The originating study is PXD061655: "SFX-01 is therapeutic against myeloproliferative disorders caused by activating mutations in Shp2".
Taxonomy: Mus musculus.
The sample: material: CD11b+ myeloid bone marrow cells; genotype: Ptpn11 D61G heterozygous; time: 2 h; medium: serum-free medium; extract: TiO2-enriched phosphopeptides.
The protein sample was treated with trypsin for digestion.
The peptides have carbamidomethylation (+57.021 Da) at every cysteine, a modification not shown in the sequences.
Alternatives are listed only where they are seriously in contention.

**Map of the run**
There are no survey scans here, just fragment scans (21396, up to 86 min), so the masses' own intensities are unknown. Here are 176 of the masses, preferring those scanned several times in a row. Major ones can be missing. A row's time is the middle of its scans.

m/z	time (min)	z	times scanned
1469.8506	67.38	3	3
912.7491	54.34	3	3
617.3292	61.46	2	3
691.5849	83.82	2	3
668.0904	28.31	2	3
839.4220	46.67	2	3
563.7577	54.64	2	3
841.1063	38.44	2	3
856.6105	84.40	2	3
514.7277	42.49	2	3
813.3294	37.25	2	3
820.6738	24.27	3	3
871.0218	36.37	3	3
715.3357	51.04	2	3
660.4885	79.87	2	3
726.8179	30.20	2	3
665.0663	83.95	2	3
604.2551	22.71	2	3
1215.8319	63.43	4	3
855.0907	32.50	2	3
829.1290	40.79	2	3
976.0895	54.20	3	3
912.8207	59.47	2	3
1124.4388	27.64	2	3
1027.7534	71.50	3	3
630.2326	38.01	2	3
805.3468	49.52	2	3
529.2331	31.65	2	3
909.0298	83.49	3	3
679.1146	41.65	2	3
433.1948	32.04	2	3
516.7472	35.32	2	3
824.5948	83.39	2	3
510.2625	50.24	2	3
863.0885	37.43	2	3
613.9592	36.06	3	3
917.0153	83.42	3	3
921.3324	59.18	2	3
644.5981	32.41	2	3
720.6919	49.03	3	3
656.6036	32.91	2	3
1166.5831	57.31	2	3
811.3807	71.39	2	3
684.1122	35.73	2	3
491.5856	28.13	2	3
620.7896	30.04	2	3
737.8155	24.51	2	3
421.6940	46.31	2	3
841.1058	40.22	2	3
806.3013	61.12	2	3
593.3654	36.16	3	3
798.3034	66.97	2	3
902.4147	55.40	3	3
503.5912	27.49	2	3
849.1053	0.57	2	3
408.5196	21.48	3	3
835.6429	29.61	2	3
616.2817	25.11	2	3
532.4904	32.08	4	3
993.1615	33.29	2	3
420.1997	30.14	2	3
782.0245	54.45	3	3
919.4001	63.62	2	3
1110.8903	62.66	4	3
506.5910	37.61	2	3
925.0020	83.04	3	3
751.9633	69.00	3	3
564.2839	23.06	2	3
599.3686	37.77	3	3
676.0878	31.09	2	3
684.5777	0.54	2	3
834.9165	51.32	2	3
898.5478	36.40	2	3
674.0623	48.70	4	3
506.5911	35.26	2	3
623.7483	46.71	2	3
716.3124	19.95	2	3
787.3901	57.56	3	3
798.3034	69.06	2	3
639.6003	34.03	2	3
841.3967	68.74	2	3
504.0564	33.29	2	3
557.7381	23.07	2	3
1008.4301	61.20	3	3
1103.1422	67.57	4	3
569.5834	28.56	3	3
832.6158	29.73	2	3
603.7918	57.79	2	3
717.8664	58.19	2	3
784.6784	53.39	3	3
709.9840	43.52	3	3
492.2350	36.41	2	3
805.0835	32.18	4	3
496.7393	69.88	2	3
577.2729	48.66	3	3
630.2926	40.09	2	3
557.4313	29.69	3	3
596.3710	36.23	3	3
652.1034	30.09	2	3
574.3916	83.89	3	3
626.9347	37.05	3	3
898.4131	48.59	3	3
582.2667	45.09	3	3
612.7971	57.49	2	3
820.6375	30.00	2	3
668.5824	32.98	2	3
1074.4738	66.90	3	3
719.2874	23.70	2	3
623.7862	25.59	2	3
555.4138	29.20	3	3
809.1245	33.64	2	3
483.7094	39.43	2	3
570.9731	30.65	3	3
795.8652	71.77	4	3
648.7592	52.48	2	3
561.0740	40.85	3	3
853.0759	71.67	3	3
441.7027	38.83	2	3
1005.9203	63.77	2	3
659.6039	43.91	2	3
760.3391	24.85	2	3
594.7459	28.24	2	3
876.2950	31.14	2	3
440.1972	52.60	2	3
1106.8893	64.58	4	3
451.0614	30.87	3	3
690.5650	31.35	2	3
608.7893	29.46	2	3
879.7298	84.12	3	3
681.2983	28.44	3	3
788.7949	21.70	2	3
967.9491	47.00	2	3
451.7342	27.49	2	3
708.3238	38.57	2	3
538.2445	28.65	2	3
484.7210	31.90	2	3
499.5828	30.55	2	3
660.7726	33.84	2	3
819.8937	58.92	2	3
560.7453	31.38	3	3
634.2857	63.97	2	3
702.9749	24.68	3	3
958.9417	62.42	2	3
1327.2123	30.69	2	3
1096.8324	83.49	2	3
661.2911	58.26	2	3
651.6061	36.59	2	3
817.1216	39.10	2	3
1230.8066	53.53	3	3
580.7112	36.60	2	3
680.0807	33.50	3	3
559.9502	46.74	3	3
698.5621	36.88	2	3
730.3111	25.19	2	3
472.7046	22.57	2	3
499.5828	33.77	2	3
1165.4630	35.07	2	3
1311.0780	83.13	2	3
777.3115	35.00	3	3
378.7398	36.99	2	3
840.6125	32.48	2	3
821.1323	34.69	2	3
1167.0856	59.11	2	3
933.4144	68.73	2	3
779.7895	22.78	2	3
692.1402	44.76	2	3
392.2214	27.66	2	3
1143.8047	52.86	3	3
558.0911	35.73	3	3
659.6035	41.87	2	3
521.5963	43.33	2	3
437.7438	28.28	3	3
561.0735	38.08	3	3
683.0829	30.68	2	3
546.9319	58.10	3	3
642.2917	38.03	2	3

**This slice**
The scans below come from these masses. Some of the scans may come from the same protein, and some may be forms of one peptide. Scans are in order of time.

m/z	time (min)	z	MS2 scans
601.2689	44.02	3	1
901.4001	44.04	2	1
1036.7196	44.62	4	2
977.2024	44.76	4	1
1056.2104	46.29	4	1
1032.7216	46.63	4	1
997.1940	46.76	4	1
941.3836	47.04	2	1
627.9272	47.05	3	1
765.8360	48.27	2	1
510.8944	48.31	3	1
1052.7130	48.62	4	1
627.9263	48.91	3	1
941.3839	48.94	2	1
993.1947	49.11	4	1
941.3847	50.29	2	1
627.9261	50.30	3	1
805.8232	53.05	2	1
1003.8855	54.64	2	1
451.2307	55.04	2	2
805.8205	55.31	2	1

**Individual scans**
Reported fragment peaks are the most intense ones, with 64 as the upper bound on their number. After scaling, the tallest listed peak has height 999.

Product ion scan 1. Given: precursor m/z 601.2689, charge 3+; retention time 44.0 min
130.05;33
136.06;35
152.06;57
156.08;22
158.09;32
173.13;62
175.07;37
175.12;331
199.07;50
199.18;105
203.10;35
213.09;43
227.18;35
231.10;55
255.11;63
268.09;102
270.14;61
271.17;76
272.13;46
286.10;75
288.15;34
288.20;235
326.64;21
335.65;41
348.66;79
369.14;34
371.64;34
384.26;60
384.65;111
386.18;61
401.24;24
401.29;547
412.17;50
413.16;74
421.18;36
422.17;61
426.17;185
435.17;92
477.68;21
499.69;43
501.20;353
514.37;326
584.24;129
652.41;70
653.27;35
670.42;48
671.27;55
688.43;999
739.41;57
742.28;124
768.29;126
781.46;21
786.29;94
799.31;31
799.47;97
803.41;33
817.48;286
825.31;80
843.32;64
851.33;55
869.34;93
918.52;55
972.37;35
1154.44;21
Peak identities:
m/z 688.43: y6
m/z 401.29: y3
m/z 501.20: b5
m/z 175.12: y1
m/z 514.37: y4
m/z 817.48: y7
m/z 288.20: y2
m/z 584.24: b6-H2O
m/z 199.18: int II-CO
m/z 799.47: y7-H2O
m/z 786.29: b8-H3PO4
m/z 271.17: y2-NH3
m/z 255.11: b2-NH3
m/z 386.18: b4
m/z 270.14: int SSI-H2O
m/z 384.26: y3-NH3
m/z 231.10: int TE
m/z 918.52: y8
m/z 671.27: b7-H3PO4
m/z 670.42: y6-H2O
m/z 272.13: b2
m/z 213.09: int TE-H2O
m/z 175.07: int SS
m/z 227.18: int II
m/z 203.10: int TE-CO
m/z 288.15: int SSI
m/z 158.09: y1-NH3
m/z 156.08: b3-H2O^2
Assignment: DRGGDTS(ph)DTESSIIIR - 65%; DRGGDT(ph)SDTESSIIIR - 30%
Protein: Nuclear autoantigen Sp-100 (Sp100, O35892)

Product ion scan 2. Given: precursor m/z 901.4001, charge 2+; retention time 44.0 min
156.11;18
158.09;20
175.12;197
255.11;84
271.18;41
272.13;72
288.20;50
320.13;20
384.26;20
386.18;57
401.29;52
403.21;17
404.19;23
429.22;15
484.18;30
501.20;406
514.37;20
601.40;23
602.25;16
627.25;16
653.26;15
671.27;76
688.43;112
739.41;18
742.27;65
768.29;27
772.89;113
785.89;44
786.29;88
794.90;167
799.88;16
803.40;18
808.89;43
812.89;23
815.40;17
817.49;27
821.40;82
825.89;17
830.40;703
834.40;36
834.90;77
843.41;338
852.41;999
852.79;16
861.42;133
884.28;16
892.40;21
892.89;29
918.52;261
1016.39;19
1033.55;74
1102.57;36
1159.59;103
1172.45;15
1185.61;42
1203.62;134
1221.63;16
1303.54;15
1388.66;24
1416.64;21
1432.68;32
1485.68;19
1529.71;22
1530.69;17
Peak identities:
m/z 852.41: precursor-H3PO4^2
m/z 501.20: b5
m/z 918.52: y8
m/z 175.12: y1
m/z 794.90: y15-H3PO4^2
m/z 1203.62: y11-H3PO4
m/z 688.43: y6
m/z 255.11: b2-NH3
m/z 671.27: b7-H3PO4
m/z 1033.55: y9
m/z 272.13: b2
m/z 386.18: b4
m/z 401.29: y3
m/z 288.20: y2
m/z 271.18: y2-NH3
m/z 1102.57: y10-H3PO4
m/z 1432.68: y14-H3PO4
m/z 484.18: b5-NH3
m/z 892.89: precursor-NH3^2
m/z 601.40: y5
m/z 1529.71: b15-H3PO4
m/z 892.40: precursor-H2O^2
m/z 158.09: y1-NH3
m/z 514.37: y4
m/z 384.26: y3-NH3
m/z 1016.39: b10-H3PO4
m/z 884.28: b8
m/z 602.25: b6
m/z 1303.54: b13-H3PO4
Assignment: DRGGDTS(ph)DTESSIIIR - 98%
Protein: Nuclear autoantigen Sp-100 (Sp100, O35892)

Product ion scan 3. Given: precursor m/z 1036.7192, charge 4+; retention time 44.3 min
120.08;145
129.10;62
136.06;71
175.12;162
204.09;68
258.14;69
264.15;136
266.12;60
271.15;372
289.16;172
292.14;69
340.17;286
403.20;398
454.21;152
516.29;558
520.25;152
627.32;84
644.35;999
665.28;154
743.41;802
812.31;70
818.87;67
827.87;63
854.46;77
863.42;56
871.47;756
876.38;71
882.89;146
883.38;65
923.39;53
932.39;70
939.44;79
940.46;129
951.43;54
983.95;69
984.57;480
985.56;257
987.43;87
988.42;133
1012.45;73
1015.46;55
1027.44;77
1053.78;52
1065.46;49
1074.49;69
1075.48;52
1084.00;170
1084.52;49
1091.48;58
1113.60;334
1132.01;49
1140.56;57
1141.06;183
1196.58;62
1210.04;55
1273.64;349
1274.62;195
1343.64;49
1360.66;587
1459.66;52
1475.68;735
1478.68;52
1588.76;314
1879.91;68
Peak identities:
m/z 644.35: y5
m/z 743.41: y6
m/z 871.47: y7
m/z 1475.68: y12
m/z 1360.66: y11
m/z 516.29: y4
m/z 984.57: y8
m/z 403.20: y3
m/z 271.15: b2
m/z 1273.64: y10
m/z 1113.60: y9
m/z 1588.76: y13
m/z 340.17: b3-H3PO4
m/z 1141.06: y20^2+i
m/z 289.16: y2
m/z 1084.00: y19^2
m/z 175.12: y1
m/z 665.28: b5
m/z 520.25: int PGHLD
m/z 454.21: b4-H3PO4
m/z 882.89: b15-H3PO4^2
m/z 988.42: b16^2
m/z 940.46: y16^2
m/z 627.32: y5-NH3
m/z 939.44: b16-H3PO4^2
m/z 854.46: y7-NH3
m/z 876.38: b7-CH4SO
m/z 812.31: b6
m/z 292.14: int PGH
m/z 1879.91: y16
m/z 818.87: b14-H3PO4^2
m/z 266.12: int HQ
m/z 1140.56: y20^2
m/z 863.42: y14^2
m/z 1343.64: y11-NH3
Assignment: RNS(ph)NLM(ox)QANQTENHQLAESPGHLDSCELQVQLNNR as its M+2 isotope - 99%
Protein: Nuclear autoantigen Sp-100 (Sp100, O35892)

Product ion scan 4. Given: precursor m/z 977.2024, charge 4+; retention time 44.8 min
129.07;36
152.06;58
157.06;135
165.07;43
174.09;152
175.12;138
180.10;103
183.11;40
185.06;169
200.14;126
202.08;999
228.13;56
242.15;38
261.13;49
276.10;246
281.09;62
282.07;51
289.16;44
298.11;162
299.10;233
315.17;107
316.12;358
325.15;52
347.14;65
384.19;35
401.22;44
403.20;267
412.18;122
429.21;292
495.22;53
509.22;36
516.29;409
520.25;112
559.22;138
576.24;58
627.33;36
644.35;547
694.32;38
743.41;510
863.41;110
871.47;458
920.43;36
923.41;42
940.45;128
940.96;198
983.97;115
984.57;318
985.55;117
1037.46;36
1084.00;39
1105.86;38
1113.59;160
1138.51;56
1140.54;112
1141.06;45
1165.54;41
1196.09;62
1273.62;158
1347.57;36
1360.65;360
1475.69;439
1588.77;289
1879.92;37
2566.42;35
Peak identities:
m/z 202.08: b2
m/z 644.35: y5
m/z 743.41: y6
m/z 871.47: y7
m/z 1475.69: y12
m/z 516.29: y4
m/z 1360.65: y11
m/z 316.12: b3
m/z 984.57: y8
m/z 429.21: b4
m/z 1588.77: y13
m/z 403.20: y3
m/z 276.10: int M(ox)Q
m/z 299.10: b3-NH3
m/z 940.96: y16^2+i
m/z 185.06: b2-NH3
m/z 298.11: b3-H2O
m/z 1113.59: y9
m/z 1273.62: y10
m/z 174.09: a2
m/z 175.12: y1
m/z 559.22: b5-NH3
m/z 940.45: y16^2
m/z 200.14: int NL-CO
m/z 412.18: b4-NH3
m/z 983.97: y17^2
m/z 520.25: int PGHLD
m/z 1140.54: y20^2
m/z 863.41: y14^2
m/z 315.17: int SNL
m/z 347.14: int M(ox)QA
m/z 1196.09: y21-NH3^2
m/z 576.24: b5
m/z 228.13: int NL
m/z 261.13: int LM(ox)
m/z 289.16: y2
m/z 401.22: a4
m/z 1084.00: y19^2
m/z 242.15: int QL
m/z 1879.92: y16
m/z 627.33: y5-NH3
Assignment: NSNLM(ox)QANQTENHQLAESPGHLDSCELQVQLNNR - 99%
Protein: Nuclear autoantigen Sp-100 (Sp100, O35892)

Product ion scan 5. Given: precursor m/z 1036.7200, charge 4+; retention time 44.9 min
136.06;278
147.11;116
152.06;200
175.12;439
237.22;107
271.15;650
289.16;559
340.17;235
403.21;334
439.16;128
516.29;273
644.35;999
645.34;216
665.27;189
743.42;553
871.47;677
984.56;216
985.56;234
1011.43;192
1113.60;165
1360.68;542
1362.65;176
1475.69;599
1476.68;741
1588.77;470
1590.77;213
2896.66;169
Peak identities:
m/z 644.35: y5
m/z 1476.68: y12+i
m/z 871.47: y7
m/z 271.15: b2
m/z 1475.69: y12
m/z 289.16: y2
m/z 743.42: y6
m/z 1360.68: y11
m/z 1588.77: y13
m/z 175.12: y1
m/z 403.21: y3
m/z 516.29: y4
m/z 340.17: b3-H3PO4
m/z 985.56: y8+i
m/z 984.56: y8
m/z 665.27: b5
m/z 1113.60: y9
Assignment: RNS(ph)NLM(ox)QANQTENHQLAESPGHLDSCELQVQLNNR as its M+2 isotope - 80%; RNSNLM(ox)QANQTENHQLAES(ph)PGHLDSCELQVQLNNR as its M+2 isotope - 5%
Protein: Nuclear autoantigen Sp-100 (Sp100, O35892)

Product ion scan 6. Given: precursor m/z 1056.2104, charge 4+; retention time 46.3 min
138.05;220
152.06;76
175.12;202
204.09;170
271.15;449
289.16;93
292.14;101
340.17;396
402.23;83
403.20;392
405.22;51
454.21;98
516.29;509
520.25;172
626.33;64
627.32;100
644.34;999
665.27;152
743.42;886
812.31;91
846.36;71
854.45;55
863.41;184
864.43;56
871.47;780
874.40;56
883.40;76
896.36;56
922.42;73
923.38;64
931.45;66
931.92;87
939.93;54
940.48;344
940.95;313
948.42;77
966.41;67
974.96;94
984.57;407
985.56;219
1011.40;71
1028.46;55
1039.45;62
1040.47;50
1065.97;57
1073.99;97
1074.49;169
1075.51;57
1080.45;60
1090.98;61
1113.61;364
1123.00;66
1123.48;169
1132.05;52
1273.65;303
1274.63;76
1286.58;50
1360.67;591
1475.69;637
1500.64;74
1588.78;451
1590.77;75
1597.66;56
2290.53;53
Relative to scan 4, the neutral mass is about 316.03 Da heavier. The peaks in common include that scan's y7, y8, y9, y10, y11, y12, y13 and y14^2.
Peak identities:
m/z 644.34: y5
m/z 743.42: y6
m/z 871.47: y7
m/z 1475.69: y12
m/z 1360.67: y11
m/z 516.29: y4
m/z 1588.78: y13
m/z 271.15: b2
m/z 984.57: y8
m/z 340.17: b3-H3PO4
m/z 403.20: y3
m/z 1113.61: y9
m/z 1273.65: y10
m/z 175.12: y1
m/z 863.41: y14^2
m/z 520.25: int PGHLD
m/z 665.27: b5
m/z 292.14: int PGH
m/z 454.21: b4-H3PO4
m/z 974.96: b17-H3PO4^2
m/z 289.16: y2
m/z 812.31: b6
m/z 1011.40: b8
m/z 931.45: y16-H2O^2
m/z 923.38: b15-NH3^2
m/z 1597.66: b13
m/z 854.45: y7-NH3
m/z 405.22: int PGHL
Assignment: RNS(ph)NLM(ox)QANQTENHQLAES(ph)PGHLDSCELQVQLNNR - 95%; RNS(ph)NLM(ox)QANQT(ph)ENHQLAESPGHLDSCELQVQLNNR - 5%
Protein: Nuclear autoantigen Sp-100 (Sp100, O35892)

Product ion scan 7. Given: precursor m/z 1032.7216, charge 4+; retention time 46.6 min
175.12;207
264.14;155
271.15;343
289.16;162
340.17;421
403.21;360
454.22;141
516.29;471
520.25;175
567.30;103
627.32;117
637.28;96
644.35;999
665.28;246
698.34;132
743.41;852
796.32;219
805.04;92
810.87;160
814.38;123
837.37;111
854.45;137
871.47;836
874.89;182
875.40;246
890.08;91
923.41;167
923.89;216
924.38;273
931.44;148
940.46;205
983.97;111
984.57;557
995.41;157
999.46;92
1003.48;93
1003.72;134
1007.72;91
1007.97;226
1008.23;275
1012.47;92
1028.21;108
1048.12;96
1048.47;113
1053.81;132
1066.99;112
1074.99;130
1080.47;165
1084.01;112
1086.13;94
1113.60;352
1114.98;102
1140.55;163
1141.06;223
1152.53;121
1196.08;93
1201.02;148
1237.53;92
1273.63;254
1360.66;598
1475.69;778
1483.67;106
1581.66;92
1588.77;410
Peak identities:
m/z 644.35: y5
m/z 743.41: y6
m/z 871.47: y7
m/z 1475.69: y12
m/z 1360.66: y11
m/z 984.57: y8
m/z 516.29: y4
m/z 340.17: b3-H3PO4
m/z 1588.77: y13
m/z 403.21: y3
m/z 1113.60: y9
m/z 271.15: b2
m/z 1008.23: precursor-H3PO4^4+2i
m/z 924.38: b7
m/z 1273.63: y10
m/z 665.28: b5
m/z 875.40: b15-H3PO4^2+i
m/z 1007.97: precursor-H3PO4^4+i
m/z 796.32: b6
m/z 923.89: b15^2
m/z 175.12: y1
m/z 940.46: y16^2
m/z 874.89: b15-H3PO4^2
m/z 520.25: int PGHLD
m/z 1080.47: b18^2
m/z 1140.55: y20^2
m/z 289.16: y2
m/z 810.87: b14-H3PO4^2
m/z 995.41: b8
m/z 931.44: b16-H3PO4^2
m/z 1201.02: b21^2
m/z 454.22: b4-H3PO4
m/z 854.45: y7-NH3
m/z 698.34: b6-H3PO4
m/z 1074.99: b19-H3PO4^2
m/z 1084.01: y19^2
m/z 983.97: y17^2
m/z 1483.67: b13-H3PO4
m/z 567.30: b5-H3PO4
m/z 1114.98: b19-H2O^2
m/z 1048.12: b27^3
m/z 637.28: a5
m/z 1196.08: y21-NH3^2
m/z 1237.53: b10
m/z 1581.66: b13
m/z 1007.72: precursor-H3PO4^4
Assignment: RNS(ph)NLMQANQTENHQLAESPGHLDSCELQVQLNNR as its M+2 isotope - 99%
Protein: Nuclear autoantigen Sp-100 (Sp100, O35892)

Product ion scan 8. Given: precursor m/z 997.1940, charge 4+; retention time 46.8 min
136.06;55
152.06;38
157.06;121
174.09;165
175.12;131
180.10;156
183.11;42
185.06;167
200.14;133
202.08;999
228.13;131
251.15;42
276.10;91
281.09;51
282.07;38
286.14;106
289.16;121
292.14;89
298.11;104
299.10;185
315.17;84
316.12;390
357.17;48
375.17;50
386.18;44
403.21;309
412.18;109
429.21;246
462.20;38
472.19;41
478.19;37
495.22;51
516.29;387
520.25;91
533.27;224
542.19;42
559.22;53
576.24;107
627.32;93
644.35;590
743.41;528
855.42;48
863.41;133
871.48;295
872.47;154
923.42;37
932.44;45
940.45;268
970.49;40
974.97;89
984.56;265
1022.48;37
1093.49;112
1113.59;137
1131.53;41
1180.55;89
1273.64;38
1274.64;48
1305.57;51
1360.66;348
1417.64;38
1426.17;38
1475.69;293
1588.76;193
Against scan 4, the neutral mass is about 79.97 Da heavier. Recurring here: scan 4's y8, y9, y10, y11, y12, y13, y14^2 and y16^2.
Peak identities:
m/z 202.08: b2
m/z 644.35: y5
m/z 743.41: y6
m/z 316.12: b3
m/z 516.29: y4
m/z 1360.66: y11
m/z 403.21: y3
m/z 871.48: y7
m/z 1475.69: y12
m/z 940.45: y16^2
m/z 984.56: y8
m/z 429.21: b4
m/z 1588.76: y13
m/z 299.10: b3-NH3
m/z 185.06: b2-NH3
m/z 174.09: a2
m/z 1113.59: y9
m/z 200.14: int NL-CO
m/z 863.41: y14^2
m/z 175.12: y1
m/z 228.13: int NL
m/z 289.16: y2
m/z 412.18: b4-NH3
m/z 576.24: b5
m/z 298.11: b3-H2O
m/z 627.32: y16^3
m/z 520.25: int PGHLD
m/z 276.10: int M(ox)Q
m/z 292.14: int PGH
m/z 974.97: y17-H3PO4^2
m/z 1180.55: y20^2
m/z 315.17: int SNL
m/z 559.22: b5-NH3
m/z 375.17: int NLM(ox)
m/z 1274.64: y10+i
m/z 386.18: y3-NH3
m/z 251.15: int HL
m/z 1131.53: y20-H3PO4^2
m/z 462.20: int SNLM(ox)
m/z 1273.64: y10
Assignment: NSNLM(ox)QANQTENHQLAES(ph)PGHLDSCELQVQLNNR - 98%
Protein: Nuclear autoantigen Sp-100 (Sp100, O35892)

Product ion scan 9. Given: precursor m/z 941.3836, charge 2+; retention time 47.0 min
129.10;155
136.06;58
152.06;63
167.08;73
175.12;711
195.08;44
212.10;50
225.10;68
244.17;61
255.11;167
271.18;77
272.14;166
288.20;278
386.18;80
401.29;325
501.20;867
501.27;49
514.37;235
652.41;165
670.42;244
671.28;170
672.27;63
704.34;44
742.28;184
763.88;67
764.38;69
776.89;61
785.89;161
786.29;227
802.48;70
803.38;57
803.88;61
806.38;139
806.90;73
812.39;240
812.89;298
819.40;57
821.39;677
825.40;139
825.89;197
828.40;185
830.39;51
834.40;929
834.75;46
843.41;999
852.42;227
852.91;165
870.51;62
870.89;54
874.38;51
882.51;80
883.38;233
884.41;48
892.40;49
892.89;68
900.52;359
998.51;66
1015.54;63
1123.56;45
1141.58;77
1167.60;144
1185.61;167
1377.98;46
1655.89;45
Relative to scan 2, the neutral mass is about 79.97 Da heavier. Shared peaks include that scan's b2, b4, b5, y1, y2, y3 and y4.
Peak identities:
m/z 501.20: b5
m/z 175.12: y1
m/z 900.52: y8-H3PO4
m/z 401.29: y3
m/z 288.20: y2
m/z 670.42: y6-H3PO4
m/z 514.37: y4
m/z 671.28: b7-H3PO4
m/z 255.11: b2-NH3
m/z 272.14: b2
m/z 386.18: b4
m/z 271.18: y2-NH3
m/z 892.89: precursor-H3PO4^2+i
m/z 1015.54: y9-H3PO4
m/z 892.40: precursor-H3PO4^2
Assignment: DRGGDTS(ph)DTESS(ph)IIIR - 60%; DRGGDTS(ph)DTES(ph)SIIIR - 25%; DRGGDT(ph)SDTESS(ph)IIIR - 5%
Protein: Nuclear autoantigen Sp-100 (Sp100, O35892)

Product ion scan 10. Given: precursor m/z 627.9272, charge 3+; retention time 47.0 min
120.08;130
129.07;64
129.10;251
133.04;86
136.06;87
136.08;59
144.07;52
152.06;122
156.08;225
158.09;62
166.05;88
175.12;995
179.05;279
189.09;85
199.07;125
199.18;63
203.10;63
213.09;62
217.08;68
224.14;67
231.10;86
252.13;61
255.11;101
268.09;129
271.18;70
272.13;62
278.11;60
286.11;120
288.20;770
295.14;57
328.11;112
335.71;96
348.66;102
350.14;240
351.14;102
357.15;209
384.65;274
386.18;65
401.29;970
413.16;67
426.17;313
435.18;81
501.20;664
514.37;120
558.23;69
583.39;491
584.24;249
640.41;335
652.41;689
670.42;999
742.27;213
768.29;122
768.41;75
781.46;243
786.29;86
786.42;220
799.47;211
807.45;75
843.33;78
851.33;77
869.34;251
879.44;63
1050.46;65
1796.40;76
Relative to scan 2, the neutral mass is about 79.97 Da heavier. The peaks in common include scan 2's b2, b4, b5, y1, y2, y3 and y4. Shifted by that mass: that scan's y6 to 768.41.
Peak identities:
m/z 670.42: y6-H3PO4
m/z 175.12: y1
m/z 401.29: y3
m/z 288.20: y2
m/z 501.20: b5
m/z 583.39: y5-H3PO4
m/z 584.24: b6-H2O
m/z 156.08: b3-H2O^2
m/z 799.47: y7-H3PO4
m/z 199.07: int DT-H2O
m/z 514.37: y4
m/z 255.11: b2-NH3
m/z 335.71: y6-H3PO4^2
m/z 786.29: b8-H3PO4
m/z 231.10: int TE
m/z 189.09: int DT-CO
m/z 768.41: y6
m/z 271.18: y2-NH3
m/z 217.08: int DT
m/z 386.18: b4
m/z 879.44: y7-H2O
m/z 203.10: int TE-CO
m/z 158.09: y1-NH3
m/z 272.13: b2
m/z 213.09: int TE-H2O
Assignment: DRGGDTS(ph)DTESS(ph)IIIR - 65%; DRGGDT(ph)SDTESS(ph)IIIR - 20%; DRGGDTSDT(ph)ESS(ph)IIIR - 10%
Protein: Nuclear autoantigen Sp-100 (Sp100, O35892)

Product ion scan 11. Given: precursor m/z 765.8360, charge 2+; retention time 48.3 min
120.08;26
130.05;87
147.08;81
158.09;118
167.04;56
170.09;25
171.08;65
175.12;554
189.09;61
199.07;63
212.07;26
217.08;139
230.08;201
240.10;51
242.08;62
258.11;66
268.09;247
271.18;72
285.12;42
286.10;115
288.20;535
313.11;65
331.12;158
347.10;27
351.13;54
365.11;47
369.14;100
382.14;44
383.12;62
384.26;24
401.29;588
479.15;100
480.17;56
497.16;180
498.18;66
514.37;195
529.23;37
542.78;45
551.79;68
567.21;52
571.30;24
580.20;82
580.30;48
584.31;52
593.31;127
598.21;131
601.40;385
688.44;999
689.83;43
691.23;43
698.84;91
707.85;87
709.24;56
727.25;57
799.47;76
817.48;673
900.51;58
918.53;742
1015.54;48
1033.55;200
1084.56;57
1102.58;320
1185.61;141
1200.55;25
Against scan 2, this peptide measures about 271.13 Da lighter. Shared peaks include that scan's y1, y2, y3, y4, y5, y6, y8 and y9. Shifted by that mass: that scan's b5 to 230.08 (b3 here), b6 to 331.12 (b4 here).
Peak identities:
m/z 688.44: y6
m/z 918.53: y8
m/z 817.48: y7
m/z 401.29: y3
m/z 175.12: y1
m/z 288.20: y2
m/z 601.40: y5
m/z 1102.58: y10-H3PO4
m/z 230.08: b3
m/z 1033.55: y9
m/z 514.37: y4
m/z 331.12: b4
m/z 217.08: int DT
m/z 158.09: y1-NH3
m/z 799.47: y7-H2O
m/z 271.18: y2-NH3
m/z 551.79: y10-H3PO4^2
m/z 313.11: b4-H2O
m/z 199.07: int DT-H2O
m/z 189.09: int DT-CO
m/z 900.51: y8-H2O
m/z 1015.54: y9-H2O
m/z 212.07: b3-H2O
m/z 1200.55: y10
m/z 384.26: y3-NH3
Assignment: GGDTS(ph)DTESSIIIR - 99%
Protein: Nuclear autoantigen Sp-100 (Sp100, O35892)

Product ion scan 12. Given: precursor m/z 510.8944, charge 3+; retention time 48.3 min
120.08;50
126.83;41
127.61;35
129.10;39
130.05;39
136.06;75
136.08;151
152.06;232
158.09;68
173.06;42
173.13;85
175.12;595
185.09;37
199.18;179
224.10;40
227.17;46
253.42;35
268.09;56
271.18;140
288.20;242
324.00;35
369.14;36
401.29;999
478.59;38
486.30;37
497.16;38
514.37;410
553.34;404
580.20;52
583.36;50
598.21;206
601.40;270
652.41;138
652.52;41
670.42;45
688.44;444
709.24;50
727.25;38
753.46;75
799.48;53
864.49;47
The same neutral mass as scan 11, in a different charge state and at about the same time. Shared peaks include that scan's y1, y2, y3, y4, y5 and y6.
Peak identities:
m/z 401.29: y3
m/z 175.12: y1
m/z 688.44: y6
m/z 514.37: y4
m/z 601.40: y5
m/z 288.20: y2
m/z 199.18: int II-CO
m/z 271.18: y2-NH3
m/z 158.09: y1-NH3
m/z 227.17: int II
m/z 670.42: y6-H2O
m/z 173.06: int GD
Assignment: GGDTS(ph)DTESSIIIR - 55%; GGDT(ph)SDTESSIIIR - 20%; GGDTSDT(ph)ESSIIIR - 10%
Protein: Nuclear autoantigen Sp-100 (Sp100, O35892)

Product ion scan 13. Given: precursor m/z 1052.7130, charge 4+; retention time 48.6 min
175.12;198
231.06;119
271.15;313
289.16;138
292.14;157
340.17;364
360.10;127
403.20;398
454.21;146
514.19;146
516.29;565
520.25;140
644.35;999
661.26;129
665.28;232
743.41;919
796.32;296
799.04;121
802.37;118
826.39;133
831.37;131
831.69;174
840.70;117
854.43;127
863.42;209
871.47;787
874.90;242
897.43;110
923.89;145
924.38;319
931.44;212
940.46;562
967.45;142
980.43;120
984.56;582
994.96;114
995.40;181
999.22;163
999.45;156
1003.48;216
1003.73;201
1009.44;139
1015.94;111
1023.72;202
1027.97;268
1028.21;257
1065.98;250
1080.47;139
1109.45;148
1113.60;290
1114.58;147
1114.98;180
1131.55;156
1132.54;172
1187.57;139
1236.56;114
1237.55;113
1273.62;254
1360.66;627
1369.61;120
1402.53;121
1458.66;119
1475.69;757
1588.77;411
Peak identities:
m/z 644.35: y5
m/z 743.41: y6
m/z 871.47: y7
m/z 1475.69: y12
m/z 1360.66: y11
m/z 984.56: y8
m/z 516.29: y4
m/z 940.46: y16^2
m/z 1588.77: y13
m/z 403.20: y3
m/z 340.17: b3-H3PO4
m/z 924.38: b7
m/z 271.15: b2
m/z 796.32: b6
m/z 1113.60: y9
m/z 1273.62: y10
m/z 874.90: b15-H3PO4^2
m/z 665.28: b5
m/z 931.44: b16-H3PO4^2
m/z 863.42: y14^2
m/z 175.12: y1
m/z 1114.98: b19-H3PO4^2
m/z 292.14: int PGH
m/z 1131.55: y20-H3PO4^2
m/z 1109.45: b9
m/z 454.21: b4-H3PO4
m/z 923.89: b15^2
m/z 520.25: int PGHLD
m/z 1080.47: b18^2
m/z 289.16: y2
m/z 826.39: b7-H3PO4
m/z 980.43: b16^2
m/z 1369.61: b12-H3PO4
m/z 1458.66: y12-NH3
m/z 1015.94: b17^2
m/z 897.43: b8-H3PO4
Assignment: RNS(ph)NLMQANQTENHQLAES(ph)PGHLDSCELQVQLNNR as its M+2 isotope - 99%
Protein: Nuclear autoantigen Sp-100 (Sp100, O35892)

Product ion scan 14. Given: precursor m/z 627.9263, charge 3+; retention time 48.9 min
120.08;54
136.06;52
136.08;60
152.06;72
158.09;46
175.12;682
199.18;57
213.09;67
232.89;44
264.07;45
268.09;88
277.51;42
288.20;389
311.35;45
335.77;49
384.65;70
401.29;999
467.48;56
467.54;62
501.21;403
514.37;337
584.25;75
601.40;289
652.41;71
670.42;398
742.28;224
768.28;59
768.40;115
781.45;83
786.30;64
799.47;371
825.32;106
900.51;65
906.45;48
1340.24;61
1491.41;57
Relative to scan 2, this peptide measures about 79.97 Da heavier. Shared peaks include scan 2's b5, y1, y2, y3, y4 and y5. Moved by the same mass: scan 2's y6 to 768.40.
Peak identities:
m/z 401.29: y3
m/z 175.12: y1
m/z 501.21: b5
m/z 670.42: y6-H3PO4
m/z 288.20: y2
m/z 799.47: y7-H3PO4
m/z 514.37: y4
m/z 601.40: y5
m/z 768.40: y6
m/z 584.25: b6-H2O
m/z 900.51: y8-H3PO4
m/z 786.30: b8-H3PO4
m/z 158.09: y1-NH3
Assignment: DRGGDTS(ph)DTES(ph)SIIIR - 70%; DRGGDT(ph)SDTES(ph)SIIIR - 25%
Protein: Nuclear autoantigen Sp-100 (Sp100, O35892)

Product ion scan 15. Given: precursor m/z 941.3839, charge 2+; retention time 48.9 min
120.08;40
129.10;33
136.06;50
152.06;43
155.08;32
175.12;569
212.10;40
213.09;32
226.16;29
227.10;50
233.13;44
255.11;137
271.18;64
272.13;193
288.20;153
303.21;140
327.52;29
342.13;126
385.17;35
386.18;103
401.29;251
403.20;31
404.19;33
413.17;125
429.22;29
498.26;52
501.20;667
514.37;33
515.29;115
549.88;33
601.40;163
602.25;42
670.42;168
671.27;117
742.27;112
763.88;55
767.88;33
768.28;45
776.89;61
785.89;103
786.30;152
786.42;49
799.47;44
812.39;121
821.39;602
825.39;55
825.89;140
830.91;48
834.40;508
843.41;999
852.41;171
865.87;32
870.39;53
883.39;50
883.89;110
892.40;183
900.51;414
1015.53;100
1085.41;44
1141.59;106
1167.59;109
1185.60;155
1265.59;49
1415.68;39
Compared with scan 2, the neutral mass is about 79.97 Da heavier. The peaks in common include that scan's b4, b5, b6, y1, y2, y3, y4 and y5.
Peak identities:
m/z 501.20: b5
m/z 175.12: y1
m/z 900.51: y8-H3PO4
m/z 401.29: y3
m/z 272.13: b2
m/z 892.40: precursor-H3PO4^2
m/z 670.42: y6-H3PO4
m/z 601.40: y5
m/z 288.20: y2
m/z 786.30: b8-H3PO4
m/z 255.11: b2-NH3
m/z 671.27: b7-H3PO4
m/z 386.18: b4
m/z 271.18: y2-NH3
m/z 799.47: y7-H3PO4
m/z 602.25: b6
m/z 514.37: y4
Assignment: DRGGDTS(ph)DTES(ph)SIIIR - 90%
Protein: Nuclear autoantigen Sp-100 (Sp100, O35892)

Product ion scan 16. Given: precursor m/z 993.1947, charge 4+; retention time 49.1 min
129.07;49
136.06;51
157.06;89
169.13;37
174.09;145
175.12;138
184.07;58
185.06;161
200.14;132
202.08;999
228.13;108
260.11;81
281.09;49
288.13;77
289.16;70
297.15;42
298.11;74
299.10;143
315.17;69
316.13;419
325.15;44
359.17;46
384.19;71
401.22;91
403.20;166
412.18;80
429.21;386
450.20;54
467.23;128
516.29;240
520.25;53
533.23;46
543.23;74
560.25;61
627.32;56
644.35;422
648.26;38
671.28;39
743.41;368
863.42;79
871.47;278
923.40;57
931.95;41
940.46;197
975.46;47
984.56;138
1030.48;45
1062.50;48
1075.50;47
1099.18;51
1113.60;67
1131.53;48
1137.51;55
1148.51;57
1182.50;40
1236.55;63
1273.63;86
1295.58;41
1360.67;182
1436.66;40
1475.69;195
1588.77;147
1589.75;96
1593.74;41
Relative to scan 8, the neutral mass is about 16.00 Da lighter. Recurring here: that scan's y8, y9, y10, y11, y12, y13, y14^2 and y16^2. Moved by the same mass: that scan's b5 to 560.25.
Peak identities:
m/z 202.08: b2
m/z 644.35: y5
m/z 316.13: b3
m/z 429.21: b4
m/z 743.41: y6
m/z 871.47: y7
m/z 516.29: y4
m/z 940.46: y16^2
m/z 1475.69: y12
m/z 1360.67: y11
m/z 403.20: y3
m/z 185.06: b2-NH3
m/z 1588.77: y13
m/z 174.09: a2
m/z 299.10: b3-NH3
m/z 175.12: y1
m/z 984.56: y8
m/z 200.14: int NL-CO
m/z 228.13: int NL
m/z 401.22: a4
m/z 1273.63: y10
m/z 260.11: int MQ
m/z 412.18: b4-NH3
m/z 863.42: y14^2
m/z 288.13: a3
m/z 298.11: b3-H2O
m/z 543.23: b5-NH3
m/z 289.16: y2
m/z 315.17: int SNL
m/z 1113.60: y9
m/z 560.25: b5
m/z 184.07: b2-H2O
m/z 1137.51: y29^3
m/z 520.25: int PGHLD
m/z 359.17: int NLM
m/z 297.15: int SNL-H2O
m/z 1182.50: b21-H2O^2
m/z 671.28: b6-NH3
Assignment: NSNLMQANQTENHQLAES(ph)PGHLDSCELQVQLNNR - 90%; NSNLMQANQT(ph)ENHQLAESPGHLDSCELQVQLNNR - 5%
Protein: Nuclear autoantigen Sp-100 (Sp100, O35892)

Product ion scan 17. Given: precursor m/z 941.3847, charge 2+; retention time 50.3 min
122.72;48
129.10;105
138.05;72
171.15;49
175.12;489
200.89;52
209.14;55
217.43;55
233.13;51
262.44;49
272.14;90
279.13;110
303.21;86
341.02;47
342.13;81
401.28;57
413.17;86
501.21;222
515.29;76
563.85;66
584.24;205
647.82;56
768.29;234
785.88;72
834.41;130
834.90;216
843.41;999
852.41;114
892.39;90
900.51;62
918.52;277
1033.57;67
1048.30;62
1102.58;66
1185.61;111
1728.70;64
Same precursor as scan 15. A modification may sit on another residue here, which would move the fragments between the two sites. Shared peaks include scan 15's b2, b5, y1 and y3.
Peak identities:
m/z 175.12: y1
m/z 918.52: y8
m/z 768.29: y13-H2O^2
m/z 501.21: b5
m/z 584.24: b6-H3PO4
m/z 272.14: b2
m/z 892.39: precursor-H3PO4^2
m/z 1033.57: y9
m/z 1102.58: y10-H3PO4
m/z 900.51: y8-H2O
m/z 401.28: y3
Assignment: DRGGDT(ph)S(ph)DTESSIIIR - 80%
Protein: Nuclear autoantigen Sp-100 (Sp100, O35892), if the peptide is right

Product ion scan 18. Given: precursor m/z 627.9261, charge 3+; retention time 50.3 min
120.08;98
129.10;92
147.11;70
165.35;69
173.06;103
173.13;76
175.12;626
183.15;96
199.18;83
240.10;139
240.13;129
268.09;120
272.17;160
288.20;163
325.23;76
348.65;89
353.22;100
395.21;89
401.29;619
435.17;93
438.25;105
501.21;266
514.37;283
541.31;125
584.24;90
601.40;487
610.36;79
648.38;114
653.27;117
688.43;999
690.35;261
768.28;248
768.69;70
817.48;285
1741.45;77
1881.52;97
The same neutral mass as scan 15, in a different charge state. A modification may sit on another residue here, which would move the fragments between the two sites. Shared peaks include that scan's b5, y1, y2, y3, y4 and y5.
Peak identities:
m/z 688.43: y6
m/z 175.12: y1
m/z 401.29: y3
m/z 601.40: y5
m/z 817.48: y7
m/z 514.37: y4
m/z 501.21: b5
m/z 288.20: y2
m/z 173.06: int GD
m/z 584.24: b6-H3PO4
Assignment: DRGGDT(ph)S(ph)DTESSIIIR - 65%; DRGGDTS(ph)DT(ph)ESSIIIR - 20%; DRGGDT(ph)SDT(ph)ESSIIIR - 10%
Protein: Nuclear autoantigen Sp-100 (Sp100, O35892)

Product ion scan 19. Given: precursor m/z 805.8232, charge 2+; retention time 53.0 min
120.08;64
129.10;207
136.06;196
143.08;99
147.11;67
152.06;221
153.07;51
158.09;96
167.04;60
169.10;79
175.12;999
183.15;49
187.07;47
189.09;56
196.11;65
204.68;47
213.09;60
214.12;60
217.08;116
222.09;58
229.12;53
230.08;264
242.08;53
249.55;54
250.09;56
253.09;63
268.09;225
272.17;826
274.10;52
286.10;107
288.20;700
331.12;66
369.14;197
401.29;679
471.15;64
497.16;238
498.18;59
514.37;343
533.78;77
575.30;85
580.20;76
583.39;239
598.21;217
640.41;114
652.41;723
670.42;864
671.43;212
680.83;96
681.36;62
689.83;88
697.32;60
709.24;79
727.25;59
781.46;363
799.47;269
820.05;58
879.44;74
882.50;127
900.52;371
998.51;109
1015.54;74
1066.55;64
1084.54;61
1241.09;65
Relative to scan 11, this peptide measures about 79.97 Da heavier. The peaks in common include that scan's b3, b4, y1, y2, y3 and y4. Moved by the same mass: scan 11's y5 to 681.36.
Peak identities:
m/z 175.12: y1
m/z 670.42: y6-H3PO4
m/z 288.20: y2
m/z 401.29: y3
m/z 900.52: y8-H3PO4
m/z 514.37: y4
m/z 799.47: y7-H3PO4
m/z 230.08: b3
m/z 583.39: y5-H3PO4
m/z 497.16: int ESS(ph)I
m/z 217.08: int DT
m/z 158.09: y1-NH3
m/z 1015.54: y9-H3PO4
m/z 879.44: y7-H2O
m/z 331.12: b4
m/z 681.36: y5
m/z 189.09: int DT-CO
m/z 274.10: int GDT
Assignment: GGDTS(ph)DTESS(ph)IIIR - 90%; GGDT(ph)SDTESS(ph)IIIR - 10%
Protein: Nuclear autoantigen Sp-100 (Sp100, O35892)

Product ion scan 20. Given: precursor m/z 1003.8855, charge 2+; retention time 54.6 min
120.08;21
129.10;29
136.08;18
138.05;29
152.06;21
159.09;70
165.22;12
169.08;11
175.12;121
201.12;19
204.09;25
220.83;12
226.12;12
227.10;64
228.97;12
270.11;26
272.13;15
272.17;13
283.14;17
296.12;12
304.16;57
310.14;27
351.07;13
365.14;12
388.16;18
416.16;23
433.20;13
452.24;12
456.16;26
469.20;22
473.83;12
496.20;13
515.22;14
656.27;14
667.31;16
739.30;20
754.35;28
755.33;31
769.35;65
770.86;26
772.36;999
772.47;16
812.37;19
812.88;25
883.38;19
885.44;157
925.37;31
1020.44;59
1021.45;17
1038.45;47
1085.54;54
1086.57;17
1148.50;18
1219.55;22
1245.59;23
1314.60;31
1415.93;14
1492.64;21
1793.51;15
Peak identities:
m/z 772.36: y6
m/z 885.44: y7
m/z 175.12: y1
m/z 227.10: int PE
m/z 304.16: y2
m/z 1314.60: y11-H3PO4
m/z 755.33: y6-NH3
m/z 754.35: y6-H2O
m/z 770.86: y13-H3PO4^2
m/z 270.11: b3-H3PO4
m/z 1245.59: y10
m/z 469.20: int PQNE
m/z 201.12: int SL
m/z 496.20: b5-H3PO4
m/z 433.20: y3
m/z 226.12: int PQ
Assignment: DAT(ph)PES(ph)CSLLPQNEER as its M+1 isotope - 98%
Protein: Nuclear autoantigen Sp-100 (Sp100, O35892)

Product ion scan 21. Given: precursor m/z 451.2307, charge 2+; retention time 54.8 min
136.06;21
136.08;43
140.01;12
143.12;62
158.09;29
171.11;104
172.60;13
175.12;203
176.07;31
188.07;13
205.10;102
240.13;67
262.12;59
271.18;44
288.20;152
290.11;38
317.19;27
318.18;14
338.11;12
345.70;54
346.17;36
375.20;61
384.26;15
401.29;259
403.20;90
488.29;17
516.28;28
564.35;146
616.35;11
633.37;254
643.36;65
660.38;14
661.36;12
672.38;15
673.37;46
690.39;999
Peak identities:
m/z 690.39: y6-H3PO4
m/z 401.29: y3
m/z 633.37: y5-H3PO4
m/z 175.12: y1
m/z 288.20: y2
m/z 564.35: y4
m/z 171.11: b2
m/z 403.20: b4-H3PO4
m/z 240.13: b3-H3PO4
m/z 143.12: a2
m/z 345.70: y6-H3PO4^2
m/z 271.18: y2-NH3
m/z 136.08: imm Y
m/z 158.09: y1-NH3
m/z 516.28: b5-H3PO4
m/z 317.19: y5-H3PO4^2
m/z 384.26: y3-NH3
m/z 338.11: b3
Assignment: LGS(ph)YLIR - 99%
Protein: Nuclear autoantigen Sp-100 (Sp100, O35892)

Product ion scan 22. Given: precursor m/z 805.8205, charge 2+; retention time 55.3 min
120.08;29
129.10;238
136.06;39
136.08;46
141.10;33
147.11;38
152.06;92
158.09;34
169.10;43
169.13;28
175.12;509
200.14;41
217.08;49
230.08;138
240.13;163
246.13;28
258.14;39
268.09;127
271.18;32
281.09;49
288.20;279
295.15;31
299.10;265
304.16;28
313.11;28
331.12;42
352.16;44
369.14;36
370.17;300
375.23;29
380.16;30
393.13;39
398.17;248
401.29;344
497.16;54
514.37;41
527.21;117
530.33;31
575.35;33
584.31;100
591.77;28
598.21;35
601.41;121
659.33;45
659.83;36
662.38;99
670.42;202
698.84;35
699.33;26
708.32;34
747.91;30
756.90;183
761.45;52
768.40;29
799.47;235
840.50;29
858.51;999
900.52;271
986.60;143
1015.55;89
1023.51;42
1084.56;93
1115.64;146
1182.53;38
The same precursor as scan 19, but 2 min later. A modification may sit on another residue here, which would move the fragments between the two sites. The peaks in common include that scan's b3, b4, y1, y2, y3 and y4.
Peak identities:
m/z 175.12: y1
m/z 401.29: y3
m/z 288.20: y2
m/z 900.52: y8-H3PO4
m/z 799.47: y7-H3PO4
m/z 670.42: y6-H3PO4
m/z 230.08: b3
m/z 601.41: y5
m/z 1015.55: y9-H3PO4
m/z 497.16: int ES(ph)SI
m/z 331.12: b4
m/z 514.37: y4
m/z 158.09: y1-NH3
m/z 271.18: y2-NH3
m/z 768.40: y6
m/z 591.77: y10-H3PO4^2
m/z 313.11: b4-H2O
Assignment: GGDTS(ph)DTES(ph)SIIIR - 95%
Protein: Nuclear autoantigen Sp-100 (Sp100, O35892)

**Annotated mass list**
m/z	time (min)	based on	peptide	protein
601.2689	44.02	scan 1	DRGGDTS(ph)DTESSIIIR (site uncertain)	Sp100
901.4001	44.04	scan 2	DRGGDTS(ph)DTESSIIIR	Sp100
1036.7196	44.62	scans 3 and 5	RNS(ph)NLM(ox)QANQTENHQLAESPGHLDSCELQVQLNNR as its M+2 isotope	Sp100
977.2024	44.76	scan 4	NSNLM(ox)QANQTENHQLAESPGHLDSCELQVQLNNR	Sp100
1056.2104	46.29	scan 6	RNS(ph)NLM(ox)QANQTENHQLAES(ph)PGHLDSCELQVQLNNR (site uncertain)	Sp100
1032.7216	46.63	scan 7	RNS(ph)NLMQANQTENHQLAESPGHLDSCELQVQLNNR as its M+2 isotope	Sp100
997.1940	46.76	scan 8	NSNLM(ox)QANQTENHQLAES(ph)PGHLDSCELQVQLNNR	Sp100
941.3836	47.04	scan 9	DRGGDTS(ph)DTESS(ph)IIIR (site uncertain)	Sp100
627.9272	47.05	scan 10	DRGGDTS(ph)DTESS(ph)IIIR (site uncertain)	Sp100
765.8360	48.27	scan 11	GGDTS(ph)DTESSIIIR	Sp100
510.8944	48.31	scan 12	GGDTS(ph)DTESSIIIR (site uncertain)	Sp100
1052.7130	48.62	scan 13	RNS(ph)NLMQANQTENHQLAES(ph)PGHLDSCELQVQLNNR as its M+2 isotope	Sp100
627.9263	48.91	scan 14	DRGGDTS(ph)DTES(ph)SIIIR (site uncertain)	Sp100
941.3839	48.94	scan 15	DRGGDTS(ph)DTES(ph)SIIIR	Sp100
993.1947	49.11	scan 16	NSNLMQANQTENHQLAES(ph)PGHLDSCELQVQLNNR (site uncertain)	Sp100
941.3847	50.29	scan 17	DRGGDT(ph)S(ph)DTESSIIIR (uncertain)	Sp100, if the peptide is right
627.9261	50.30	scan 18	DRGGDT(ph)S(ph)DTESSIIIR (site uncertain)	Sp100
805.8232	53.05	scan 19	GGDTS(ph)DTESS(ph)IIIR (site uncertain)	Sp100
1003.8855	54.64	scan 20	DAT(ph)PES(ph)CSLLPQNEER as its M+1 isotope	Sp100
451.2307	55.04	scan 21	LGS(ph)YLIR	Sp100
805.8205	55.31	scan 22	GGDTS(ph)DTES(ph)SIIIR	Sp100

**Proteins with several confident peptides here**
- Scans 1, 2, 3, 4, 5, 6, 7, 8, 9, 10, 11, 12, 13, 14, 15, 16, 18, 19, 20, 21 and 22: 6 peptides of Nuclear autoantigen Sp-100 (Sp100, O35892). These scans cover residues 172-222, 308-323 and 336-342 of its 482 residues. Scan 17 may belong here too.